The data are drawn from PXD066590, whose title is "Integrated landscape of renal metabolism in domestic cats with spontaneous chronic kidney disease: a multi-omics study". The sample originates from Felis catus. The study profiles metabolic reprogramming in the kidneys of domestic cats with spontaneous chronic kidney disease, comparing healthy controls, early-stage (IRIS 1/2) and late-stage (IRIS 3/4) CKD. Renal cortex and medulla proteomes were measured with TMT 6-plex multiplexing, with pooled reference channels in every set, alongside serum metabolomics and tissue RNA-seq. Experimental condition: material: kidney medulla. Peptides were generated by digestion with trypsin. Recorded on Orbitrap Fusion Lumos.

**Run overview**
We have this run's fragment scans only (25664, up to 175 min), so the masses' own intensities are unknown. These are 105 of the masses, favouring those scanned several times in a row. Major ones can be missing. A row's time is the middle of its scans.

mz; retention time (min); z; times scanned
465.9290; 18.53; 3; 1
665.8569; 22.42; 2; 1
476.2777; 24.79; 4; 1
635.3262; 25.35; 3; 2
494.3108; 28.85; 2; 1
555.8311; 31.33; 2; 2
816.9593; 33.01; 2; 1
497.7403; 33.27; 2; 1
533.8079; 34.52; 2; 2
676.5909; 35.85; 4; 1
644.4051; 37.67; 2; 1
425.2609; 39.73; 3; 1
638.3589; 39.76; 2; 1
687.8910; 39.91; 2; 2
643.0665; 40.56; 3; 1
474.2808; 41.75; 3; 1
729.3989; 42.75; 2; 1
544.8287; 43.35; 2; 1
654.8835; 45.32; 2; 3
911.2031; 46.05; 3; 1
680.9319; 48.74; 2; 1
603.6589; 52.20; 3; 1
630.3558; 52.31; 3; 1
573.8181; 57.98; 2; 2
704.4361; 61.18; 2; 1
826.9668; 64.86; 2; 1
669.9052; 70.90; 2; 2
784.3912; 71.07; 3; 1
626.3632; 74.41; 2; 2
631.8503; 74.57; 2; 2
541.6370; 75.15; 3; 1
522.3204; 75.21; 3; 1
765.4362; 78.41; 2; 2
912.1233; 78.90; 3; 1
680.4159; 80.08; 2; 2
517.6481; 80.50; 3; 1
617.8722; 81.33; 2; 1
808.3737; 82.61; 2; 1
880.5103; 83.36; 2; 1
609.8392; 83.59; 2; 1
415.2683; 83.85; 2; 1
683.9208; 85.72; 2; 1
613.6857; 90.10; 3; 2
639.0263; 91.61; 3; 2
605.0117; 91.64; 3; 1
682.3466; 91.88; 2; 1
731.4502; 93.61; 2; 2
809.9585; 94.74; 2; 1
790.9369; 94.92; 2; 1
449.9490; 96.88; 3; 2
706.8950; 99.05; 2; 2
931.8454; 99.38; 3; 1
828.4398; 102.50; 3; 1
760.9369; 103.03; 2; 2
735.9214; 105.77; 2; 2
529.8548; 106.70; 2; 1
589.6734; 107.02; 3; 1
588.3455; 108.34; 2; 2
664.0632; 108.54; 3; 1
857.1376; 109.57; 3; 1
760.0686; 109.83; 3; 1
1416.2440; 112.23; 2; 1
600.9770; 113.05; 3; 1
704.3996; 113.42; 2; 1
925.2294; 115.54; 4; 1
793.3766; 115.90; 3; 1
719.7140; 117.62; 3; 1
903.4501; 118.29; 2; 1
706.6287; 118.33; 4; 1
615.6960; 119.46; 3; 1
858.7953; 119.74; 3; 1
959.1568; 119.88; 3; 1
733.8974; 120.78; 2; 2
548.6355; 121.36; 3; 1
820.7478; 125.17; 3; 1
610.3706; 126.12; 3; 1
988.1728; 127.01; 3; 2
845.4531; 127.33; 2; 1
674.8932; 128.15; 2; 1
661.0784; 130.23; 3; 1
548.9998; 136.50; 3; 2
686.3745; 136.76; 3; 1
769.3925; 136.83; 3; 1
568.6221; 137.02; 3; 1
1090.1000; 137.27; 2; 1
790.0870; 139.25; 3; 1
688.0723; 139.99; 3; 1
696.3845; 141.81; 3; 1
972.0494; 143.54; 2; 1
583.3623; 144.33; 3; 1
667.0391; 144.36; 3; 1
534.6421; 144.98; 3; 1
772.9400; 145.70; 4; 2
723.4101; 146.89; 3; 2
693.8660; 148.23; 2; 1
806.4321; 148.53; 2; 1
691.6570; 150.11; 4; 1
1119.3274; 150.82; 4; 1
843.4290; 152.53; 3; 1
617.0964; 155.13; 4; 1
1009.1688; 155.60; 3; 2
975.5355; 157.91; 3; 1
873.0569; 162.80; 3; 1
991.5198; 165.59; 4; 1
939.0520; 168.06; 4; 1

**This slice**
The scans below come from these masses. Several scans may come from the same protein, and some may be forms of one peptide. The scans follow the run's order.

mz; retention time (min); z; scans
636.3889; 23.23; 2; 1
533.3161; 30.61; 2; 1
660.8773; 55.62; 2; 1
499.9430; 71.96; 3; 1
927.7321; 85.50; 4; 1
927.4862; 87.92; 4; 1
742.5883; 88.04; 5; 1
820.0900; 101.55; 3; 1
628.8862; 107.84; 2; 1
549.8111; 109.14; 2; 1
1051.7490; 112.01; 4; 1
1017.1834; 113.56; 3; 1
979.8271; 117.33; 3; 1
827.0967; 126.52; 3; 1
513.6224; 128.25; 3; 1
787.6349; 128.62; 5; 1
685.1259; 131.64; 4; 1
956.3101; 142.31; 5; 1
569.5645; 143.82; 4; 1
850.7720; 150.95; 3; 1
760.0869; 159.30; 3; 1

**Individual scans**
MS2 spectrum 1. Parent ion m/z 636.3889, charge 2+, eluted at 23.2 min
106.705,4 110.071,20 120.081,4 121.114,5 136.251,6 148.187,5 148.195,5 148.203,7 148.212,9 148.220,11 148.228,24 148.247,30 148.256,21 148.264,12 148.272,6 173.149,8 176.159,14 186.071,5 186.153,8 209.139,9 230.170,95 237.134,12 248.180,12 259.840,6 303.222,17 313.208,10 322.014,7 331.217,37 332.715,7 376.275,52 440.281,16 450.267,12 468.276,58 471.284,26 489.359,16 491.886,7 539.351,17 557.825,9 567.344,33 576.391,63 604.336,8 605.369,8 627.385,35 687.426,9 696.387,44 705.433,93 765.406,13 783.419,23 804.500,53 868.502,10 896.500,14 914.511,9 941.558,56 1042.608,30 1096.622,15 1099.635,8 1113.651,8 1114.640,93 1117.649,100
Peak identities: 376.275: y1, 489.359: y2, 576.391: y3, 705.433: y4, 804.500: y5, 941.558: y6, 471.284: y6²⁺, 331.217: b1, 468.276: b2, 567.344: b3, 696.387: b4, 783.419: b5, 896.500: b6, 687.426: y4-H2O, 450.267: b2-H2O, 765.406: b5-H2O, 303.222: a1, 440.281: a2, 539.351: a3, 868.502: a6, 627.385: p-H2O²⁺, 209.139: internal-HV-CO, 237.134: internal-HV, 110.071: imm H, 230.170: cleaved tag
First choice: (tmt)-THVESLK(tmt)
Confidence: very high

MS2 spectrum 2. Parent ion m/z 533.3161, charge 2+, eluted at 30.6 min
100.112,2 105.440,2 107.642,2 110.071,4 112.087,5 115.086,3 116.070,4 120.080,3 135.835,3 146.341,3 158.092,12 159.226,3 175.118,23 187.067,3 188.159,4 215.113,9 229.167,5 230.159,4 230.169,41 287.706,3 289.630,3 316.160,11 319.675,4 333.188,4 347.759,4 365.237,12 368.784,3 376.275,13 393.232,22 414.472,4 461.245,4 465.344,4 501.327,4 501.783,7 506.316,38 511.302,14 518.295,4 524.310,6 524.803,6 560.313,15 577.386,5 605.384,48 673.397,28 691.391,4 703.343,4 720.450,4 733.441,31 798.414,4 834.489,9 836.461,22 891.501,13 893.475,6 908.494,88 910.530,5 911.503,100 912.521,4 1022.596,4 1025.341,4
Peak identities: 175.118: y1, 333.188: y3, 461.245: y4, 560.313: y5, 673.397: y6, 393.232: b1, 506.316: b2, 605.384: b3, 733.441: b4, 834.489: b5, 158.092: y1-NH3, 215.113: y2-NH3, 316.160: y3-NH3, 365.237: a1, 577.386: a3, 524.310: p-H2O²⁺, 524.803: p-NH3²⁺, 112.087: imm R-NH3, 230.169: cleaved tag
First choice: (tmt)-YLVQTGR
Confidence: very high

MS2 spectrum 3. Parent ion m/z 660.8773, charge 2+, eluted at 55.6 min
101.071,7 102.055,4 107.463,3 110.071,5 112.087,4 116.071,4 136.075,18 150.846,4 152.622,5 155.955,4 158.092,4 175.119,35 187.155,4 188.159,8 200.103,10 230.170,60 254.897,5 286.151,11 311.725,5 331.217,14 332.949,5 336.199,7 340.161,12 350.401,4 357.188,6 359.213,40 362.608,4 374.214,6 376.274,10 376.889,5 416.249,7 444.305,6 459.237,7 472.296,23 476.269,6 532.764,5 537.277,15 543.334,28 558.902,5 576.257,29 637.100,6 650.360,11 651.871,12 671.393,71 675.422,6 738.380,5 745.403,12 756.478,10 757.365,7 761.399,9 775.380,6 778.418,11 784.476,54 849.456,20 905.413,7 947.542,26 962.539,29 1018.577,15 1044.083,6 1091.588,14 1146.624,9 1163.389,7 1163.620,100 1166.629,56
Peak identities: 175.119: y1, 374.214: y3, 537.277: y4, 650.360: y5, 778.418: y6, 849.456: y7, 962.539: y8, 359.213: b1, 472.296: b2, 543.334: b3, 671.393: b4, 784.476: b5, 947.542: b6, 1018.577: b7, 1146.624: b8, 158.092: y1-NH3, 286.151: y2-NH3, 357.188: y3-NH3, 761.399: y6-NH3, 331.217: a1, 444.305: a2, 756.478: a5, 651.871: p-H2O²⁺, 200.103: internal-AQ, 101.071: imm Q, 102.055: imm E, 112.087: imm R-NH3, 136.075: imm Y, 230.170: cleaved tag
First choice: (tmt)-ELAQIYAQR
Confidence: very high

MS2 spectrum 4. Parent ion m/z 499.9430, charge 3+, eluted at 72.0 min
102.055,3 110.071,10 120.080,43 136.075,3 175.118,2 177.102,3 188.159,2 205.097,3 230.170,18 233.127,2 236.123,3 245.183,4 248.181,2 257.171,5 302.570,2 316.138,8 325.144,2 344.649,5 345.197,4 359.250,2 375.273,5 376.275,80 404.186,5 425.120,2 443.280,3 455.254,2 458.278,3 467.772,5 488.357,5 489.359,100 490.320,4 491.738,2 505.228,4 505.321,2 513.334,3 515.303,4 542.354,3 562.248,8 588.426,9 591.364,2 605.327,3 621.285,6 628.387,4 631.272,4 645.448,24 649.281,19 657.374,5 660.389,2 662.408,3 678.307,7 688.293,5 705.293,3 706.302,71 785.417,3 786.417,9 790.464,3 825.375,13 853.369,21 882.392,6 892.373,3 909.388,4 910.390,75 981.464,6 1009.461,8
Peak identities: 376.275: y1, 489.359: y2, 245.183: y2²⁺, 588.426: y3, 645.448: y4, 345.197: b1, 505.228: b2, 562.248: b3, 649.281: b4, 706.302: b5, 853.369: b6, 910.390: b7, 1009.461: b8, 359.250: y1-NH3, 631.272: b4-H2O, 688.293: b5-H2O, 892.373: b7-H2O, 621.285: a4, 678.307: a5, 825.375: a6, 882.392: a7, 981.464: a8, 177.102: internal-GF-CO, 205.097: internal-GF, 120.080: imm F, 230.170: cleaved tag
First choice: (tmt)-DC(cam)GSGFGVIK(tmt)
Confidence: very high

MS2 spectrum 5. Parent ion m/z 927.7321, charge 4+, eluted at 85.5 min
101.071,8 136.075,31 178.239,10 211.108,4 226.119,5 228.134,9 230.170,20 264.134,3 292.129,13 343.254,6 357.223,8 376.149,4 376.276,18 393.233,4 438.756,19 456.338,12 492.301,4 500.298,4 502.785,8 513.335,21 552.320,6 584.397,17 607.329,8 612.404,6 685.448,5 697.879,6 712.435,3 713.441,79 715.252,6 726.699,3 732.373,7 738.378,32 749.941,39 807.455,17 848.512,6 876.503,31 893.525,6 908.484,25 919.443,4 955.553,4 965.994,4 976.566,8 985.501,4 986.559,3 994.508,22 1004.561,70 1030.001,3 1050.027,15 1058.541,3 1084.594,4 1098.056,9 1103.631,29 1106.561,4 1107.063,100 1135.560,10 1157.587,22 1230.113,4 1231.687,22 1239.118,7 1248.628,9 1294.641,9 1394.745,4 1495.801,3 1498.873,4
Peak identities: 376.276: y1, 513.335: y2, 612.404: y3, 955.553: y6, 1084.594: y7, 1498.873: y9, 749.941: y9²⁺, 500.298: y9³⁺, 807.455: y10²⁺, 908.484: y12²⁺, 965.994: y13²⁺, 994.508: y14²⁺, 1058.541: y15²⁺, 1107.063: y16²⁺, 738.378: y16³⁺, 1157.587: y17²⁺, 1239.118: y18²⁺, 343.254: b1, 456.338: b2, 584.397: b3, 713.441: b4, 876.503: b5, 1004.561: b6, 1103.631: b7, 1231.687: b8, 1394.745: b9, 1495.801: b10, 985.501: y14-H2O²⁺, 1050.027: y15-NH3²⁺, 1098.056: y16-H2O²⁺, 1230.113: y18-H2O²⁺, 1294.641: y19-NH3²⁺, 986.559: b6-H2O, 685.448: a4, 848.512: a5, 976.566: a6, 226.119: internal-PQ, 228.134: internal-QV, 264.134: internal-YQ-CO, 292.129: internal-YQ, 101.071: imm Q, 136.075: imm Y, 230.170: cleaved tag
First choice: (tmt)-ILQEYQVQYTPQGDSDN(deam)GK(tmt)ENQTVHK(tmt)
Confidence: high
Other contenders: (tmt)-ILQEYQVQYTPQGDSDN(deam)GK(tmt)ENTQVHK(tmt) (very low)

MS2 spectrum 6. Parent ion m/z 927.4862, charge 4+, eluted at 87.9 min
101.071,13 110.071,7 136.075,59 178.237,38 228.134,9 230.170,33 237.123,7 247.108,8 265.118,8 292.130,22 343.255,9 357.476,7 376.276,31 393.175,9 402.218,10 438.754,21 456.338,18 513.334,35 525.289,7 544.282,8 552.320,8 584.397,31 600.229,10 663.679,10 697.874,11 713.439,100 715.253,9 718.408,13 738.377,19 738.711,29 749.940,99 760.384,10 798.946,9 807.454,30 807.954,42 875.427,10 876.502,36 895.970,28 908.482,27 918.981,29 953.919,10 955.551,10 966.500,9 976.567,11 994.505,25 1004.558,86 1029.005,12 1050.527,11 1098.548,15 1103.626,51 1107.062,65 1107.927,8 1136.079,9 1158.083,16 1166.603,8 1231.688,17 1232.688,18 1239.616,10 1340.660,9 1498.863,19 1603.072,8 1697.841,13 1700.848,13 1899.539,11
Against scan 5, this peptide measures about 0.98 Da lighter. Shared peaks include scan 5's b6, b7, b8, y1, y2, y6, y9 and y9²⁺.
Peak identities: 376.276: y1, 513.334: y2, 955.551: y6, 1498.863: y9, 749.940: y9²⁺, 343.255: b1, 456.338: b2, 584.397: b3, 713.439: b4, 876.502: b5, 1004.558: b6, 1103.626: b7, 1231.688: b8, 976.567: a6, 228.134: internal-QV, 237.123: internal-YT-CO, 247.108: internal-YT-H2O, 265.118: internal-YT, 292.130: internal-YQ, 393.175: internal-QYT, 600.229: internal-PQGDSD, 101.071: imm Q, 110.071: imm H, 136.075: imm Y, 230.170: cleaved tag, 1232.688: b8+i
First choice: (tmt)-ILQEYQVQYTPQGDSDNGK(tmt)ENQTVHK(tmt)
Confidence: high

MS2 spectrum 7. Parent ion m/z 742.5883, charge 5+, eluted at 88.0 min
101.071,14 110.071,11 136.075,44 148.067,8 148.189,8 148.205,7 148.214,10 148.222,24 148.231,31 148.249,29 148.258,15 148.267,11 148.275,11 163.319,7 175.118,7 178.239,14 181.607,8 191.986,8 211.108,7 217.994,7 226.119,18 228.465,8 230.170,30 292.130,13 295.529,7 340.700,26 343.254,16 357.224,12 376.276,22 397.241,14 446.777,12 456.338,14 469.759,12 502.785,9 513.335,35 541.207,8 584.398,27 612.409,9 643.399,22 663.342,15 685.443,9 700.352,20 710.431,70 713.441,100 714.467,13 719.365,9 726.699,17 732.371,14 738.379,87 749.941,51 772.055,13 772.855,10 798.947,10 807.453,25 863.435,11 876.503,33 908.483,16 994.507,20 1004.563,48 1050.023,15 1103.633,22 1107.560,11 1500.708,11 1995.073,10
Peak identities: 376.276: y1, 513.335: y2, 612.409: y3, 749.941: y9²⁺, 807.453: y10²⁺, 908.483: y12²⁺, 994.507: y14²⁺, 663.342: y14³⁺, 738.379: y16³⁺, 772.055: y17³⁺, 343.254: b1, 456.338: b2, 584.398: b3, 713.441: b4, 876.503: b5, 1004.563: b6, 1103.633: b7, 798.947: y10-NH3²⁺, 1050.023: y15-NH3²⁺, 685.443: a4, 226.119: internal-PQ, 292.130: internal-YQ, 101.071: imm Q, 110.071: imm H, 136.075: imm Y, 230.170: cleaved tag
First choice: (tmt)-ILQEYQVQYTPQGDSDN(deam)GK(tmt)ENQTVHK(tmt) isolated at M+1
Confidence: high

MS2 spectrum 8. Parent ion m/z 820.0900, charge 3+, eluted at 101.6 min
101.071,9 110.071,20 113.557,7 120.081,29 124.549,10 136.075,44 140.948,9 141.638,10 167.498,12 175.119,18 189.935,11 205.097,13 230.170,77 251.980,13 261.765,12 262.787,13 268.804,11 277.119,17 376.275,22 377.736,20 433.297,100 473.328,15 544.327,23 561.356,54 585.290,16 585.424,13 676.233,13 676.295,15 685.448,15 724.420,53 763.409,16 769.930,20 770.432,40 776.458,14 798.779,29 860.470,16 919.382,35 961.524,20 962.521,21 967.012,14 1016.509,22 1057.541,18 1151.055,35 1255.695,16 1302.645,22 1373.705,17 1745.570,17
Peak identities: 376.275: y1, 433.297: y2, 561.356: y3, 724.420: y4, 1057.541: y7, 205.097: b2, 1016.509: b9, 1302.645: b12, 544.327: y3-NH3, 101.071: imm Q, 120.081: imm F, 136.075: imm Y, 230.170: cleaved tag
First choice: FGVQVDRVDQSAVGFEYQGK(tmt)
Confidence: high

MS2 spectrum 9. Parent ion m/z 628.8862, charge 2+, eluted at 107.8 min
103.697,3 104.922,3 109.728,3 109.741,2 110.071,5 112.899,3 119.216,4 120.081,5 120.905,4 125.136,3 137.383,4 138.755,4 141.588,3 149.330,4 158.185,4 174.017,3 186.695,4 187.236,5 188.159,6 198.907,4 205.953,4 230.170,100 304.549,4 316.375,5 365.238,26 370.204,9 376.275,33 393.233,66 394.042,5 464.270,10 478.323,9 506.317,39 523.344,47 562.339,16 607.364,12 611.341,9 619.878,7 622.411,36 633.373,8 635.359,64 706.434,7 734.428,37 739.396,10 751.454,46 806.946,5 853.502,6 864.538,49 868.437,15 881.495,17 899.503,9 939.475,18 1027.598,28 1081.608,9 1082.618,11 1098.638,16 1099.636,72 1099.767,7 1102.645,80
Peak identities: nothing assigned
First choice: unknown
Several fragments fit a peptide of similar m/z: (tmt)-YAFQEALNSAGEK(tmt), charge 3, m/z 629.34; its peaks: 376.275: y1, 464.270: b2, 562.339: y3, 611.341: b3, 633.373: y4, 739.396: b4, 868.437: b5, 939.475: b6

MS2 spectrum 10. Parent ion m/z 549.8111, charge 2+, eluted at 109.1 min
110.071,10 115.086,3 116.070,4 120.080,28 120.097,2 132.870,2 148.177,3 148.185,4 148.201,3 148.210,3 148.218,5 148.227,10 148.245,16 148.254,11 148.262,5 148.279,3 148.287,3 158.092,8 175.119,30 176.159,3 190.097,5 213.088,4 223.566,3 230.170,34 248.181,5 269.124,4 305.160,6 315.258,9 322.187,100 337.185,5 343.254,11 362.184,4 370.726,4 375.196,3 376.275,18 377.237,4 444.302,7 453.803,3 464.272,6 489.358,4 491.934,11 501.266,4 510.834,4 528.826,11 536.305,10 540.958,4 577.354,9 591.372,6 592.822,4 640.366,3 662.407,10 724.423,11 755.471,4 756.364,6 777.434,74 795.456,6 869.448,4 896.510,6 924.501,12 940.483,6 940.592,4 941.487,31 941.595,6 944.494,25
Peak identities: 175.119: y1, 322.187: y2, 756.364: y6, 343.254: b1, 444.302: b2, 591.372: b3, 662.407: b4, 777.434: b5, 924.501: b6, 158.092: y1-NH3, 305.160: y2-NH3, 315.258: a1, 896.510: a6, 120.080: imm F, 230.170: cleaved tag
First choice: (tmt)-ITFADFR
Confidence: high

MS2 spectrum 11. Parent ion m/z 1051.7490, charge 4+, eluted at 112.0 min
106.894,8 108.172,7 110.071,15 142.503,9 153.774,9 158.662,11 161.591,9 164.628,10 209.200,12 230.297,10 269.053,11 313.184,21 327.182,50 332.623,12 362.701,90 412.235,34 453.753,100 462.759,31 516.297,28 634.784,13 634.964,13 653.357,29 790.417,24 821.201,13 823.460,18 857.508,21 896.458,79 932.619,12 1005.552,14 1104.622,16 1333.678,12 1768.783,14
Peak identities: 1005.552: y6, 1104.622: y7, 790.417: y11²⁺, 896.458: y13²⁺, 516.297: b4, 653.357: b5, 327.182: b5²⁺, 362.701: b6²⁺, 823.460: b7, 412.235: b7²⁺, 462.759: b8²⁺, 453.753: b8-H2O²⁺, 313.184: internal-IAQ, 110.071: imm H
First choice: (tmt)-ASAGHAVTIAQDDGGADDWETDPDFVNDVSEK(tmt)EQR
Confidence: high

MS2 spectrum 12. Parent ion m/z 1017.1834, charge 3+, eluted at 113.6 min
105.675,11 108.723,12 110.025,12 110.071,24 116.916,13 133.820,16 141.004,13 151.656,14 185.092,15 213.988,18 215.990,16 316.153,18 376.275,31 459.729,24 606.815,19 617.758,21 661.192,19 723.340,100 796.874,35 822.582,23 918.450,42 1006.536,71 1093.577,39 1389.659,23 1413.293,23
Peak identities: 376.275: y1, 1006.536: y7, 1093.577: y8, 918.450: b6, 459.729: b6²⁺, 723.340: b11²⁺, 796.874: b12²⁺, 606.815: y9-H2O²⁺, 185.092: internal-SP, 110.071: imm H
First choice: (tmt)-TTAHYDPATEEFILHSPDFEAAK(tmt) isolated at M+1
Confidence: high

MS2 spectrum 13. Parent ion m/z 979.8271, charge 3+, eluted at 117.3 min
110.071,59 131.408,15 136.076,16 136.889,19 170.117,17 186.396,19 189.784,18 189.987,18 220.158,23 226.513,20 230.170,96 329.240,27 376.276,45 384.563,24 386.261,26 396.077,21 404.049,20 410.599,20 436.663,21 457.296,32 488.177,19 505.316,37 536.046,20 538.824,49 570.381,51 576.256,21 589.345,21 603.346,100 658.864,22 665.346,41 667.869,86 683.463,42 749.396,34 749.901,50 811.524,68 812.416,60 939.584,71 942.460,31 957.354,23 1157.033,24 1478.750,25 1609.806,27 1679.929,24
Peak identities: 376.276: y1, 505.316: y2, 665.346: y3, 812.416: y4, 329.240: b1, 457.296: b2, 570.381: b3, 683.463: b4, 811.524: b5, 939.584: b6, 538.824: b7²⁺, 603.346: b8²⁺, 667.869: b9²⁺, 749.396: b10²⁺, 942.460: b13²⁺, 658.864: b9-H2O²⁺, 110.071: imm H, 136.076: imm Y, 230.170: cleaved tag, 749.901: b10²⁺+i
First choice: (tmt)-VQLLQQHEEYQEELEFC(cam)EK(tmt)
Confidence: very high

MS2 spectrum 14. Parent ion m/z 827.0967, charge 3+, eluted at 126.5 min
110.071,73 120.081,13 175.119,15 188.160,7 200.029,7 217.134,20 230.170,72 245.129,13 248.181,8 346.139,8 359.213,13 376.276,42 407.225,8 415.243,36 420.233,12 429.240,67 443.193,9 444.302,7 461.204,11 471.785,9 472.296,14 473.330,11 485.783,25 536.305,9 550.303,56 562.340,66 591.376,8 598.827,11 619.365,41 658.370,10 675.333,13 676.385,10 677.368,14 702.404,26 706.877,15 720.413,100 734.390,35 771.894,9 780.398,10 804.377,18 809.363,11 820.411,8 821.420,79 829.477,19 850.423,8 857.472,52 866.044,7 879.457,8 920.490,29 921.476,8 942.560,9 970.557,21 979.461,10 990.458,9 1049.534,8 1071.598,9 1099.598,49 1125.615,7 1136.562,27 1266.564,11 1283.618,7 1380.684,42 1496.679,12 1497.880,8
Peak identities: 376.276: y1, 562.340: y3, 677.368: y4, 734.390: y5, 821.420: y6, 920.490: y7, 1049.534: y8, 1136.562: y9, 1380.684: y11, 359.213: b1, 472.296: b2, 619.365: b3, 720.413: b4, 857.472: b5, 429.240: b5²⁺, 970.557: b6, 485.783: b6²⁺, 1099.598: b7, 550.303: b7²⁺, 598.827: b8²⁺, 780.398: b11²⁺, 702.404: b4-H2O, 420.233: b5-H2O²⁺, 706.877: b10-H2O²⁺, 444.302: a2, 591.376: a3, 829.477: a5, 942.560: a6, 1071.598: a7, 217.134: internal-PF-CO, 245.129: internal-PF, 461.204: internal-EPFS, 110.071: imm H, 120.081: imm F, 230.170: cleaved tag
First choice: (tmt)-EIFTHLEPFSEVSGDGEK(tmt)
Confidence: very high

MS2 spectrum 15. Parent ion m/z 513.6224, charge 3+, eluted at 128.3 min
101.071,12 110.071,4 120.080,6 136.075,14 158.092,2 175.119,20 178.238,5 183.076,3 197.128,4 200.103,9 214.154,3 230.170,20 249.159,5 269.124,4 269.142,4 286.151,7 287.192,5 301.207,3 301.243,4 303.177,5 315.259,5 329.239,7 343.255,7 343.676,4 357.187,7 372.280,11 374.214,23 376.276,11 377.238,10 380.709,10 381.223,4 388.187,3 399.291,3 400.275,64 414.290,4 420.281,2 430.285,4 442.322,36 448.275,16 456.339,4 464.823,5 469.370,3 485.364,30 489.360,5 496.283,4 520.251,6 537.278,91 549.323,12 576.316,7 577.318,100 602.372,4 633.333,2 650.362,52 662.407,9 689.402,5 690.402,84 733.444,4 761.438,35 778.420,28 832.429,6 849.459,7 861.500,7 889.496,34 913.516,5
Relative to scan 3, this peptide measures about 218.11 Da heavier. Shared peaks include scan 3's y1, y3, y4, y5, y6 and y7. Shifted by that mass: scan 3's b1 to 577.318 (b3 here), b2 to 690.402 (b4 here), b3 to 761.438 (b5 here), b4 to 889.496 (b6 here).
Peak identities: 175.119: y1, 303.177: y2, 374.214: y3, 537.278: y4, 269.142: y4²⁺, 650.362: y5, 778.420: y6, 849.459: y7, 377.238: b1, 448.275: b2, 577.318: b3, 690.402: b4, 761.438: b5, 889.496: b6, 158.092: y1-NH3, 286.151: y2-NH3, 357.187: y3-NH3, 520.251: y4-NH3, 633.333: y5-NH3, 832.429: y7-NH3, 420.281: a2, 549.323: a3, 662.407: a4, 733.444: a5, 861.500: a6, 200.103: internal-AQ, 101.071: imm Q, 120.080: imm F, 136.075: imm Y, 230.170: cleaved tag
First choice: (tmt)-FAELAQIYAQR
Confidence: very high

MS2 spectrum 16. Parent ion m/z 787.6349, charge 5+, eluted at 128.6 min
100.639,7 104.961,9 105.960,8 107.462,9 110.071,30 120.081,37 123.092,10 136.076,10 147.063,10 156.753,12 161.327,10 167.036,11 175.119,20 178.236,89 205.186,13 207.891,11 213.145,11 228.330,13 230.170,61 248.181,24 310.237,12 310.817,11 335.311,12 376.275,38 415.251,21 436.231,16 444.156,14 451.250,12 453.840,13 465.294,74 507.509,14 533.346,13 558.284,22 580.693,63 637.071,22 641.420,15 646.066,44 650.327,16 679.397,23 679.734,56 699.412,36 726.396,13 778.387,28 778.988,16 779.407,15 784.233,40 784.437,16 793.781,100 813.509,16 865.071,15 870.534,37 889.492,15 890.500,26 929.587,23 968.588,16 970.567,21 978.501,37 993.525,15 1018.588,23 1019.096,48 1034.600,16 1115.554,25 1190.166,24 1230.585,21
Peak identities: 175.119: y1, 436.231: y3, 650.327: y5, 778.387: y6, 978.501: y8, 1115.554: y9, 558.284: y9²⁺, 1230.585: y10, 929.587: b5, 465.294: b5²⁺, 813.509: b9²⁺, 870.534: b10²⁺, 580.693: b10³⁺, 968.588: b12²⁺, 646.066: b12³⁺, 699.412: b13³⁺, 1190.166: b16²⁺, 793.781: b16³⁺, 784.233: p-NH3⁵⁺, 444.156: internal-C(cam)PAD, 110.071: imm H, 120.081: imm F, 230.170: cleaved tag, 784.437: p-NH3⁵⁺+i
First choice: (tmt)-K(tmt)LGGDPEK(tmt)INPVC(cam)PADLVIDHSIQVDFNR
Confidence: high

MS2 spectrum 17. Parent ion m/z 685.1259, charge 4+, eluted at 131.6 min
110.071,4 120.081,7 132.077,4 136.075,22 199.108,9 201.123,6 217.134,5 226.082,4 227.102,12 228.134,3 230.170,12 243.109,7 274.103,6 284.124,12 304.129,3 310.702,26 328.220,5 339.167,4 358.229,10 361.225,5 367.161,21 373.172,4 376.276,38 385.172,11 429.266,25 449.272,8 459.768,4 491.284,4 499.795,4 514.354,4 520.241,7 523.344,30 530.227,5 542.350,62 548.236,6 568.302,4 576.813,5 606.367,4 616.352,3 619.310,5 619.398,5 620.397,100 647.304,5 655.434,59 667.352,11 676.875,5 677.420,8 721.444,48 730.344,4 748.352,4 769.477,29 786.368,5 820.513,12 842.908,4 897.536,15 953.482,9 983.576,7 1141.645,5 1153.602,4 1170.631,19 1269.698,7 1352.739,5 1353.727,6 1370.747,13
Peak identities: 376.276: y1, 523.344: y2, 620.397: y3, 310.702: y3²⁺, 721.444: y4, 361.225: y4²⁺, 820.513: y5, 983.576: y6, 1141.645: y8, 358.229: b1, 429.266: b2, 542.350: b3, 655.434: b4, 769.477: b5, 897.536: b6, 1170.631: b9, 1269.698: b10, 1370.747: b11, 1153.602: b9-NH3, 1352.739: b11-H2O, 1353.727: b11-NH3, 514.354: a3, 199.108: internal-TP, 201.123: internal-VT, 227.102: internal-PE, 228.134: internal-LN, 243.109: internal-NQ, 274.103: internal-TGD, 284.124: internal-PEG, 373.172: internal-TGDV, 385.172: internal-TPEG, 548.236: internal-PEGTY, 647.304: internal-PEGTYV, 120.081: imm F, 136.075: imm Y, 230.170: cleaved tag
First choice: (tmt)-QALLNQTGDVTPEGTYVTPFK(tmt)
Confidence: very high

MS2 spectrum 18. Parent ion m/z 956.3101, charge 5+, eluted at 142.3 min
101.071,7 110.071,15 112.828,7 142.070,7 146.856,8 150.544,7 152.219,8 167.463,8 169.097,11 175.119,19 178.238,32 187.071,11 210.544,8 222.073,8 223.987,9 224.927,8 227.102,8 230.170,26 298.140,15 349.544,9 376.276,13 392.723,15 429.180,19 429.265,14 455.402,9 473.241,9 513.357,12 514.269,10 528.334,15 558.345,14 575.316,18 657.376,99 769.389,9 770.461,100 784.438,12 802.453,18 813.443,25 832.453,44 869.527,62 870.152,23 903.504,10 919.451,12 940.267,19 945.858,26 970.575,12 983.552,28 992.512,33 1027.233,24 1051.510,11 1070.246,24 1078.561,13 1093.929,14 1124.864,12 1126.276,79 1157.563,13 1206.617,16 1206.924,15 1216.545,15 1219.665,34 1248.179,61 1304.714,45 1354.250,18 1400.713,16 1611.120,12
Peak identities: 175.119: y1, 575.316: y5, 1216.545: y11, 992.512: y16²⁺, 1219.665: y18²⁺, 813.443: y18³⁺, 1248.179: y19²⁺, 832.453: y19³⁺, 1304.714: y20²⁺, 870.152: y20³⁺, 1354.250: y21²⁺, 945.858: y22³⁺, 983.552: y23³⁺, 1027.233: y24³⁺, 1070.246: y25³⁺, 1093.929: y26³⁺, 1126.276: y27³⁺, 429.265: b2, 528.334: b3, 657.376: b4, 770.461: b5, 869.527: b6, 970.575: b7, 1400.713: b11, 169.097: internal-PA, 187.071: internal-GE, 227.102: internal-EP, 298.140: internal-EPA, 429.180: internal-PAEM, 101.071: imm Q, 230.170: cleaved tag
First choice: (tmt)-AQVEIVTDGEEPAEMIQVLGPK(tmt)PALK(tmt)EGNPEEDLTADR isolated at M+1
Confidence: very high

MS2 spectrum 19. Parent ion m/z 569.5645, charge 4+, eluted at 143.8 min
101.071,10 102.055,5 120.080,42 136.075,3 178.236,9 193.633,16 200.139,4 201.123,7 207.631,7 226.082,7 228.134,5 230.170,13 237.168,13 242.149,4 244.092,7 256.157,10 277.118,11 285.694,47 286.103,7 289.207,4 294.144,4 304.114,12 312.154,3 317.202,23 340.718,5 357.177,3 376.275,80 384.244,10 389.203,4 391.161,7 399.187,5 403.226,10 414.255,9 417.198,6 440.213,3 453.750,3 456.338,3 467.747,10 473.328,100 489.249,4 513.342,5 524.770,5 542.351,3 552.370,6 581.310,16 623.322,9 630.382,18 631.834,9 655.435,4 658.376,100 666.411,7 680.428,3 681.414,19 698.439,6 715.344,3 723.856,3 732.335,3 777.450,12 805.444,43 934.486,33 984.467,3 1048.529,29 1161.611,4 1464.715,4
Peak identities: 376.275: y1, 473.328: y2, 237.168: y2²⁺, 285.694: y3²⁺, 698.439: y4, 317.202: b1, 414.255: b2, 658.376: b4, 805.444: b5, 934.486: b6, 1048.529: b7, 1161.611: b8, 1464.715: b11, 552.370: y3-H2O, 680.428: y4-H2O, 681.414: y4-NH3, 289.207: a1, 630.382: a4, 777.450: a5, 200.139: internal-NL-CO, 226.082: internal-EN-H2O, 228.134: internal-NL, 242.149: internal-IQ, 244.092: internal-EN, 277.118: internal-FE, 286.103: internal-TSD-H2O, 304.114: internal-TSD, 357.177: internal-ENL, 391.161: internal-FEN, 417.198: internal-LTSD, 489.249: internal-PPFF, 732.335: internal-PPFFEN, 101.071: imm Q, 102.055: imm E, 120.080: imm F, 230.170: cleaved tag
First choice: (tmt)-SPPFFENLTSDIQPPK(tmt)
Confidence: very high

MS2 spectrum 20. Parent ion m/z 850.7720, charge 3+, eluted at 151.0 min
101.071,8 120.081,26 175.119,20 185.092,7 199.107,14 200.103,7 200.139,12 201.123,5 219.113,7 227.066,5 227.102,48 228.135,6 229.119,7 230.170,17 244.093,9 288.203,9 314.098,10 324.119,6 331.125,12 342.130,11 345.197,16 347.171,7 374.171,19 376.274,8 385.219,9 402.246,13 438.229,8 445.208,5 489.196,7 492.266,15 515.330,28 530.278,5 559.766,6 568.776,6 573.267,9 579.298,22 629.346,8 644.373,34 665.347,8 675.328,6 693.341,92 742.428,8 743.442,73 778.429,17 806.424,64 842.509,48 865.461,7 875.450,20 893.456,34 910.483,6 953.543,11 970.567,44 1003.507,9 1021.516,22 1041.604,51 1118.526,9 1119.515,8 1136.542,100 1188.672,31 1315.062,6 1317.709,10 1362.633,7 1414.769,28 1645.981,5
Peak identities: 175.119: y1, 288.203: y2, 402.246: y3, 515.330: y4, 644.373: y5, 743.442: y6, 842.509: y7, 970.567: y8, 1041.604: y9, 1188.672: y10, 1317.709: y11, 1414.769: y12, 345.197: b1, 492.266: b2, 579.298: b3, 693.341: b4, 806.424: b5, 893.456: b6, 1021.516: b7, 1136.542: b8, 1362.633: b10, 385.219: y3-NH3, 953.543: y8-NH3, 675.328: b4-H2O, 875.450: b6-H2O, 1003.507: b7-H2O, 1118.526: b8-H2O, 1119.515: b8-NH3, 665.347: a4, 778.429: a5, 865.461: a6, 199.107: internal-PE-CO, 200.103: internal-AQ, 200.139: internal-NL-CO, 201.123: internal-LS, 219.113: internal-FA, 227.102: internal-PE, 228.135: internal-NL, 229.119: internal-VE, 244.093: internal-QD, 324.119: internal-DPE-H2O, 331.125: internal-SQD, 342.130: internal-DPE, 347.171: internal-FAQ, 374.171: internal-PEF, 445.208: internal-PEFA, 489.196: internal-DPEF, 573.267: internal-PEFAQ, 101.071: imm Q, 120.081: imm F, 230.170: cleaved tag
First choice: (tmt)-DFSNLSQDPEFAQVVELNLR
Confidence: very high

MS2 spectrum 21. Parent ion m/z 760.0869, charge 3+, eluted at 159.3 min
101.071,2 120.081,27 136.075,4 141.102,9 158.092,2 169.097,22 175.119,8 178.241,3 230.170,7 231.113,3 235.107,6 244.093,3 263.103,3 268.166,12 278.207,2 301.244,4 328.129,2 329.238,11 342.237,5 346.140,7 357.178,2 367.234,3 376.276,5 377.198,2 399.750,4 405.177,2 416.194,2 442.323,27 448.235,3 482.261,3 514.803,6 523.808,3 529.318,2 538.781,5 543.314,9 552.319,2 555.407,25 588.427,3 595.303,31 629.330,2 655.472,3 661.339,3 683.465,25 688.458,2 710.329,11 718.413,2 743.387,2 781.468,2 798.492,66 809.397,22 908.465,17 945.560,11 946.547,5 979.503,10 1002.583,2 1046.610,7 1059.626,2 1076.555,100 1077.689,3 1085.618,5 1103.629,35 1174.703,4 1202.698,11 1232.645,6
Peak identities: 175.119: y1, 377.198: y3, 448.235: y4, 595.303: y5, 710.329: y6, 809.397: y7, 908.465: y8, 979.503: y9, 1076.555: y10, 538.781: y10²⁺, 1232.645: y12, 329.238: b1, 442.323: b2, 555.407: b3, 683.465: b4, 798.492: b5, 945.560: b6, 1046.610: b7, 1103.629: b8, 1202.698: b9, 158.092: y1-NH3, 781.468: b5-NH3, 1085.618: b8-H2O, 301.244: a1, 655.472: a4, 1174.703: a9, 141.102: internal-PA-CO, 169.097: internal-PA, 235.107: internal-DF-CO, 244.093: internal-QD, 263.103: internal-DF, 268.166: internal-VPA, 357.178: internal-LQD, 367.234: internal-VPAV, 405.177: internal-DFAA, 482.261: internal-PAVVD, 629.330: internal-PAVVDF, 101.071: imm Q, 120.081: imm F, 230.170: cleaved tag
First choice: (tmt)-VILQDFTGVPAVVDFAAMR
Confidence: very high

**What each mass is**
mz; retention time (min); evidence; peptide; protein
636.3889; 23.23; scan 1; (tmt)-THVESLK(tmt); ACOX3
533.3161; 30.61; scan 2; (tmt)-YLVQTGR; ACO1
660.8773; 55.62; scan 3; (tmt)-ELAQIYAQR; NIT2
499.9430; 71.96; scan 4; (tmt)-DC(cam)GSGFGVIK(tmt); NPC2
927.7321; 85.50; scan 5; (tmt)-ILQEYQVQYTPQGDSDN(deam)GK(tmt)ENQTVHK(tmt); GLS
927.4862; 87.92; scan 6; (tmt)-ILQEYQVQYTPQGDSDNGK(tmt)ENQTVHK(tmt); GLS
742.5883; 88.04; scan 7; (tmt)-ILQEYQVQYTPQGDSDN(deam)GK(tmt)ENQTVHK(tmt) isolated at M+1; GLS
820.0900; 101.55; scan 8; FGVQVDRVDQSAVGFEYQGK(tmt); CTTN
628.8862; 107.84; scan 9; unlabelled; -
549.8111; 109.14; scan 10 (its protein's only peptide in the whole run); (tmt)-ITFADFR; LPCAT1 (rests on one peptide)
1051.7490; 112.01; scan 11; (tmt)-ASAGHAVTIAQDDGGADDWETDPDFVNDVSEK(tmt)EQR; CTTN
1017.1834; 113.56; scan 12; (tmt)-TTAHYDPATEEFILHSPDFEAAK(tmt) isolated at M+1; ACOX3
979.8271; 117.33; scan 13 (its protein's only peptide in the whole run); (tmt)-VQLLQQHEEYQEELEFC(cam)EK(tmt); HSPBP1 (rests on one peptide)
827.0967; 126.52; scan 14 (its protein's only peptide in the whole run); (tmt)-EIFTHLEPFSEVSGDGEK(tmt); DENND10 (rests on one peptide)
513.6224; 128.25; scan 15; (tmt)-FAELAQIYAQR; NIT2
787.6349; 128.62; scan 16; (tmt)-K(tmt)LGGDPEK(tmt)INPVC(cam)PADLVIDHSIQVDFNR; ACO1
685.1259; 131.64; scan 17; (tmt)-QALLNQTGDVTPEGTYVTPFK(tmt); ACOX3
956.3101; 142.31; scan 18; (tmt)-AQVEIVTDGEEPAEMIQVLGPK(tmt)PALK(tmt)EGNPEEDLTADR isolated at M+1; CAPG
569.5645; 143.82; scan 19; (tmt)-SPPFFENLTSDIQPPK(tmt); ACO1
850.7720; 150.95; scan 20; (tmt)-DFSNLSQDPEFAQVVELNLR; ACO1
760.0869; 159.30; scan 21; (tmt)-VILQDFTGVPAVVDFAAMR; ACO1

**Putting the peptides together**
- Scans 1, 12 and 17: 3 peptides of Acyl-coenzyme A oxidase (ACOX3, A0ABI7Z2U2). These scans cover residues 172-194, 271-291 and 691-697 of its 700 residues.
- Scans 2, 16, 19, 20 and 21: 5 peptides of Iron-responsive element-binding protein 1 (ACO1, A0ABI7X6T6). These scans cover residues 83-101, 106-134, 319-325, 345-364 and 678-693 of its 922 residues.
- Scans 3 and 15: 2 peptides of Omega-amidase NIT2 (NIT2, A0ABI7X8I0). These scans cover residues 156-166 of its 274 residues.
- Scans 8 and 11: 2 peptides of SH3 domain-containing protein (CTTN, A0ABI8AHT1). These scans cover residues 87-121 and 208-227 of its 585 residues.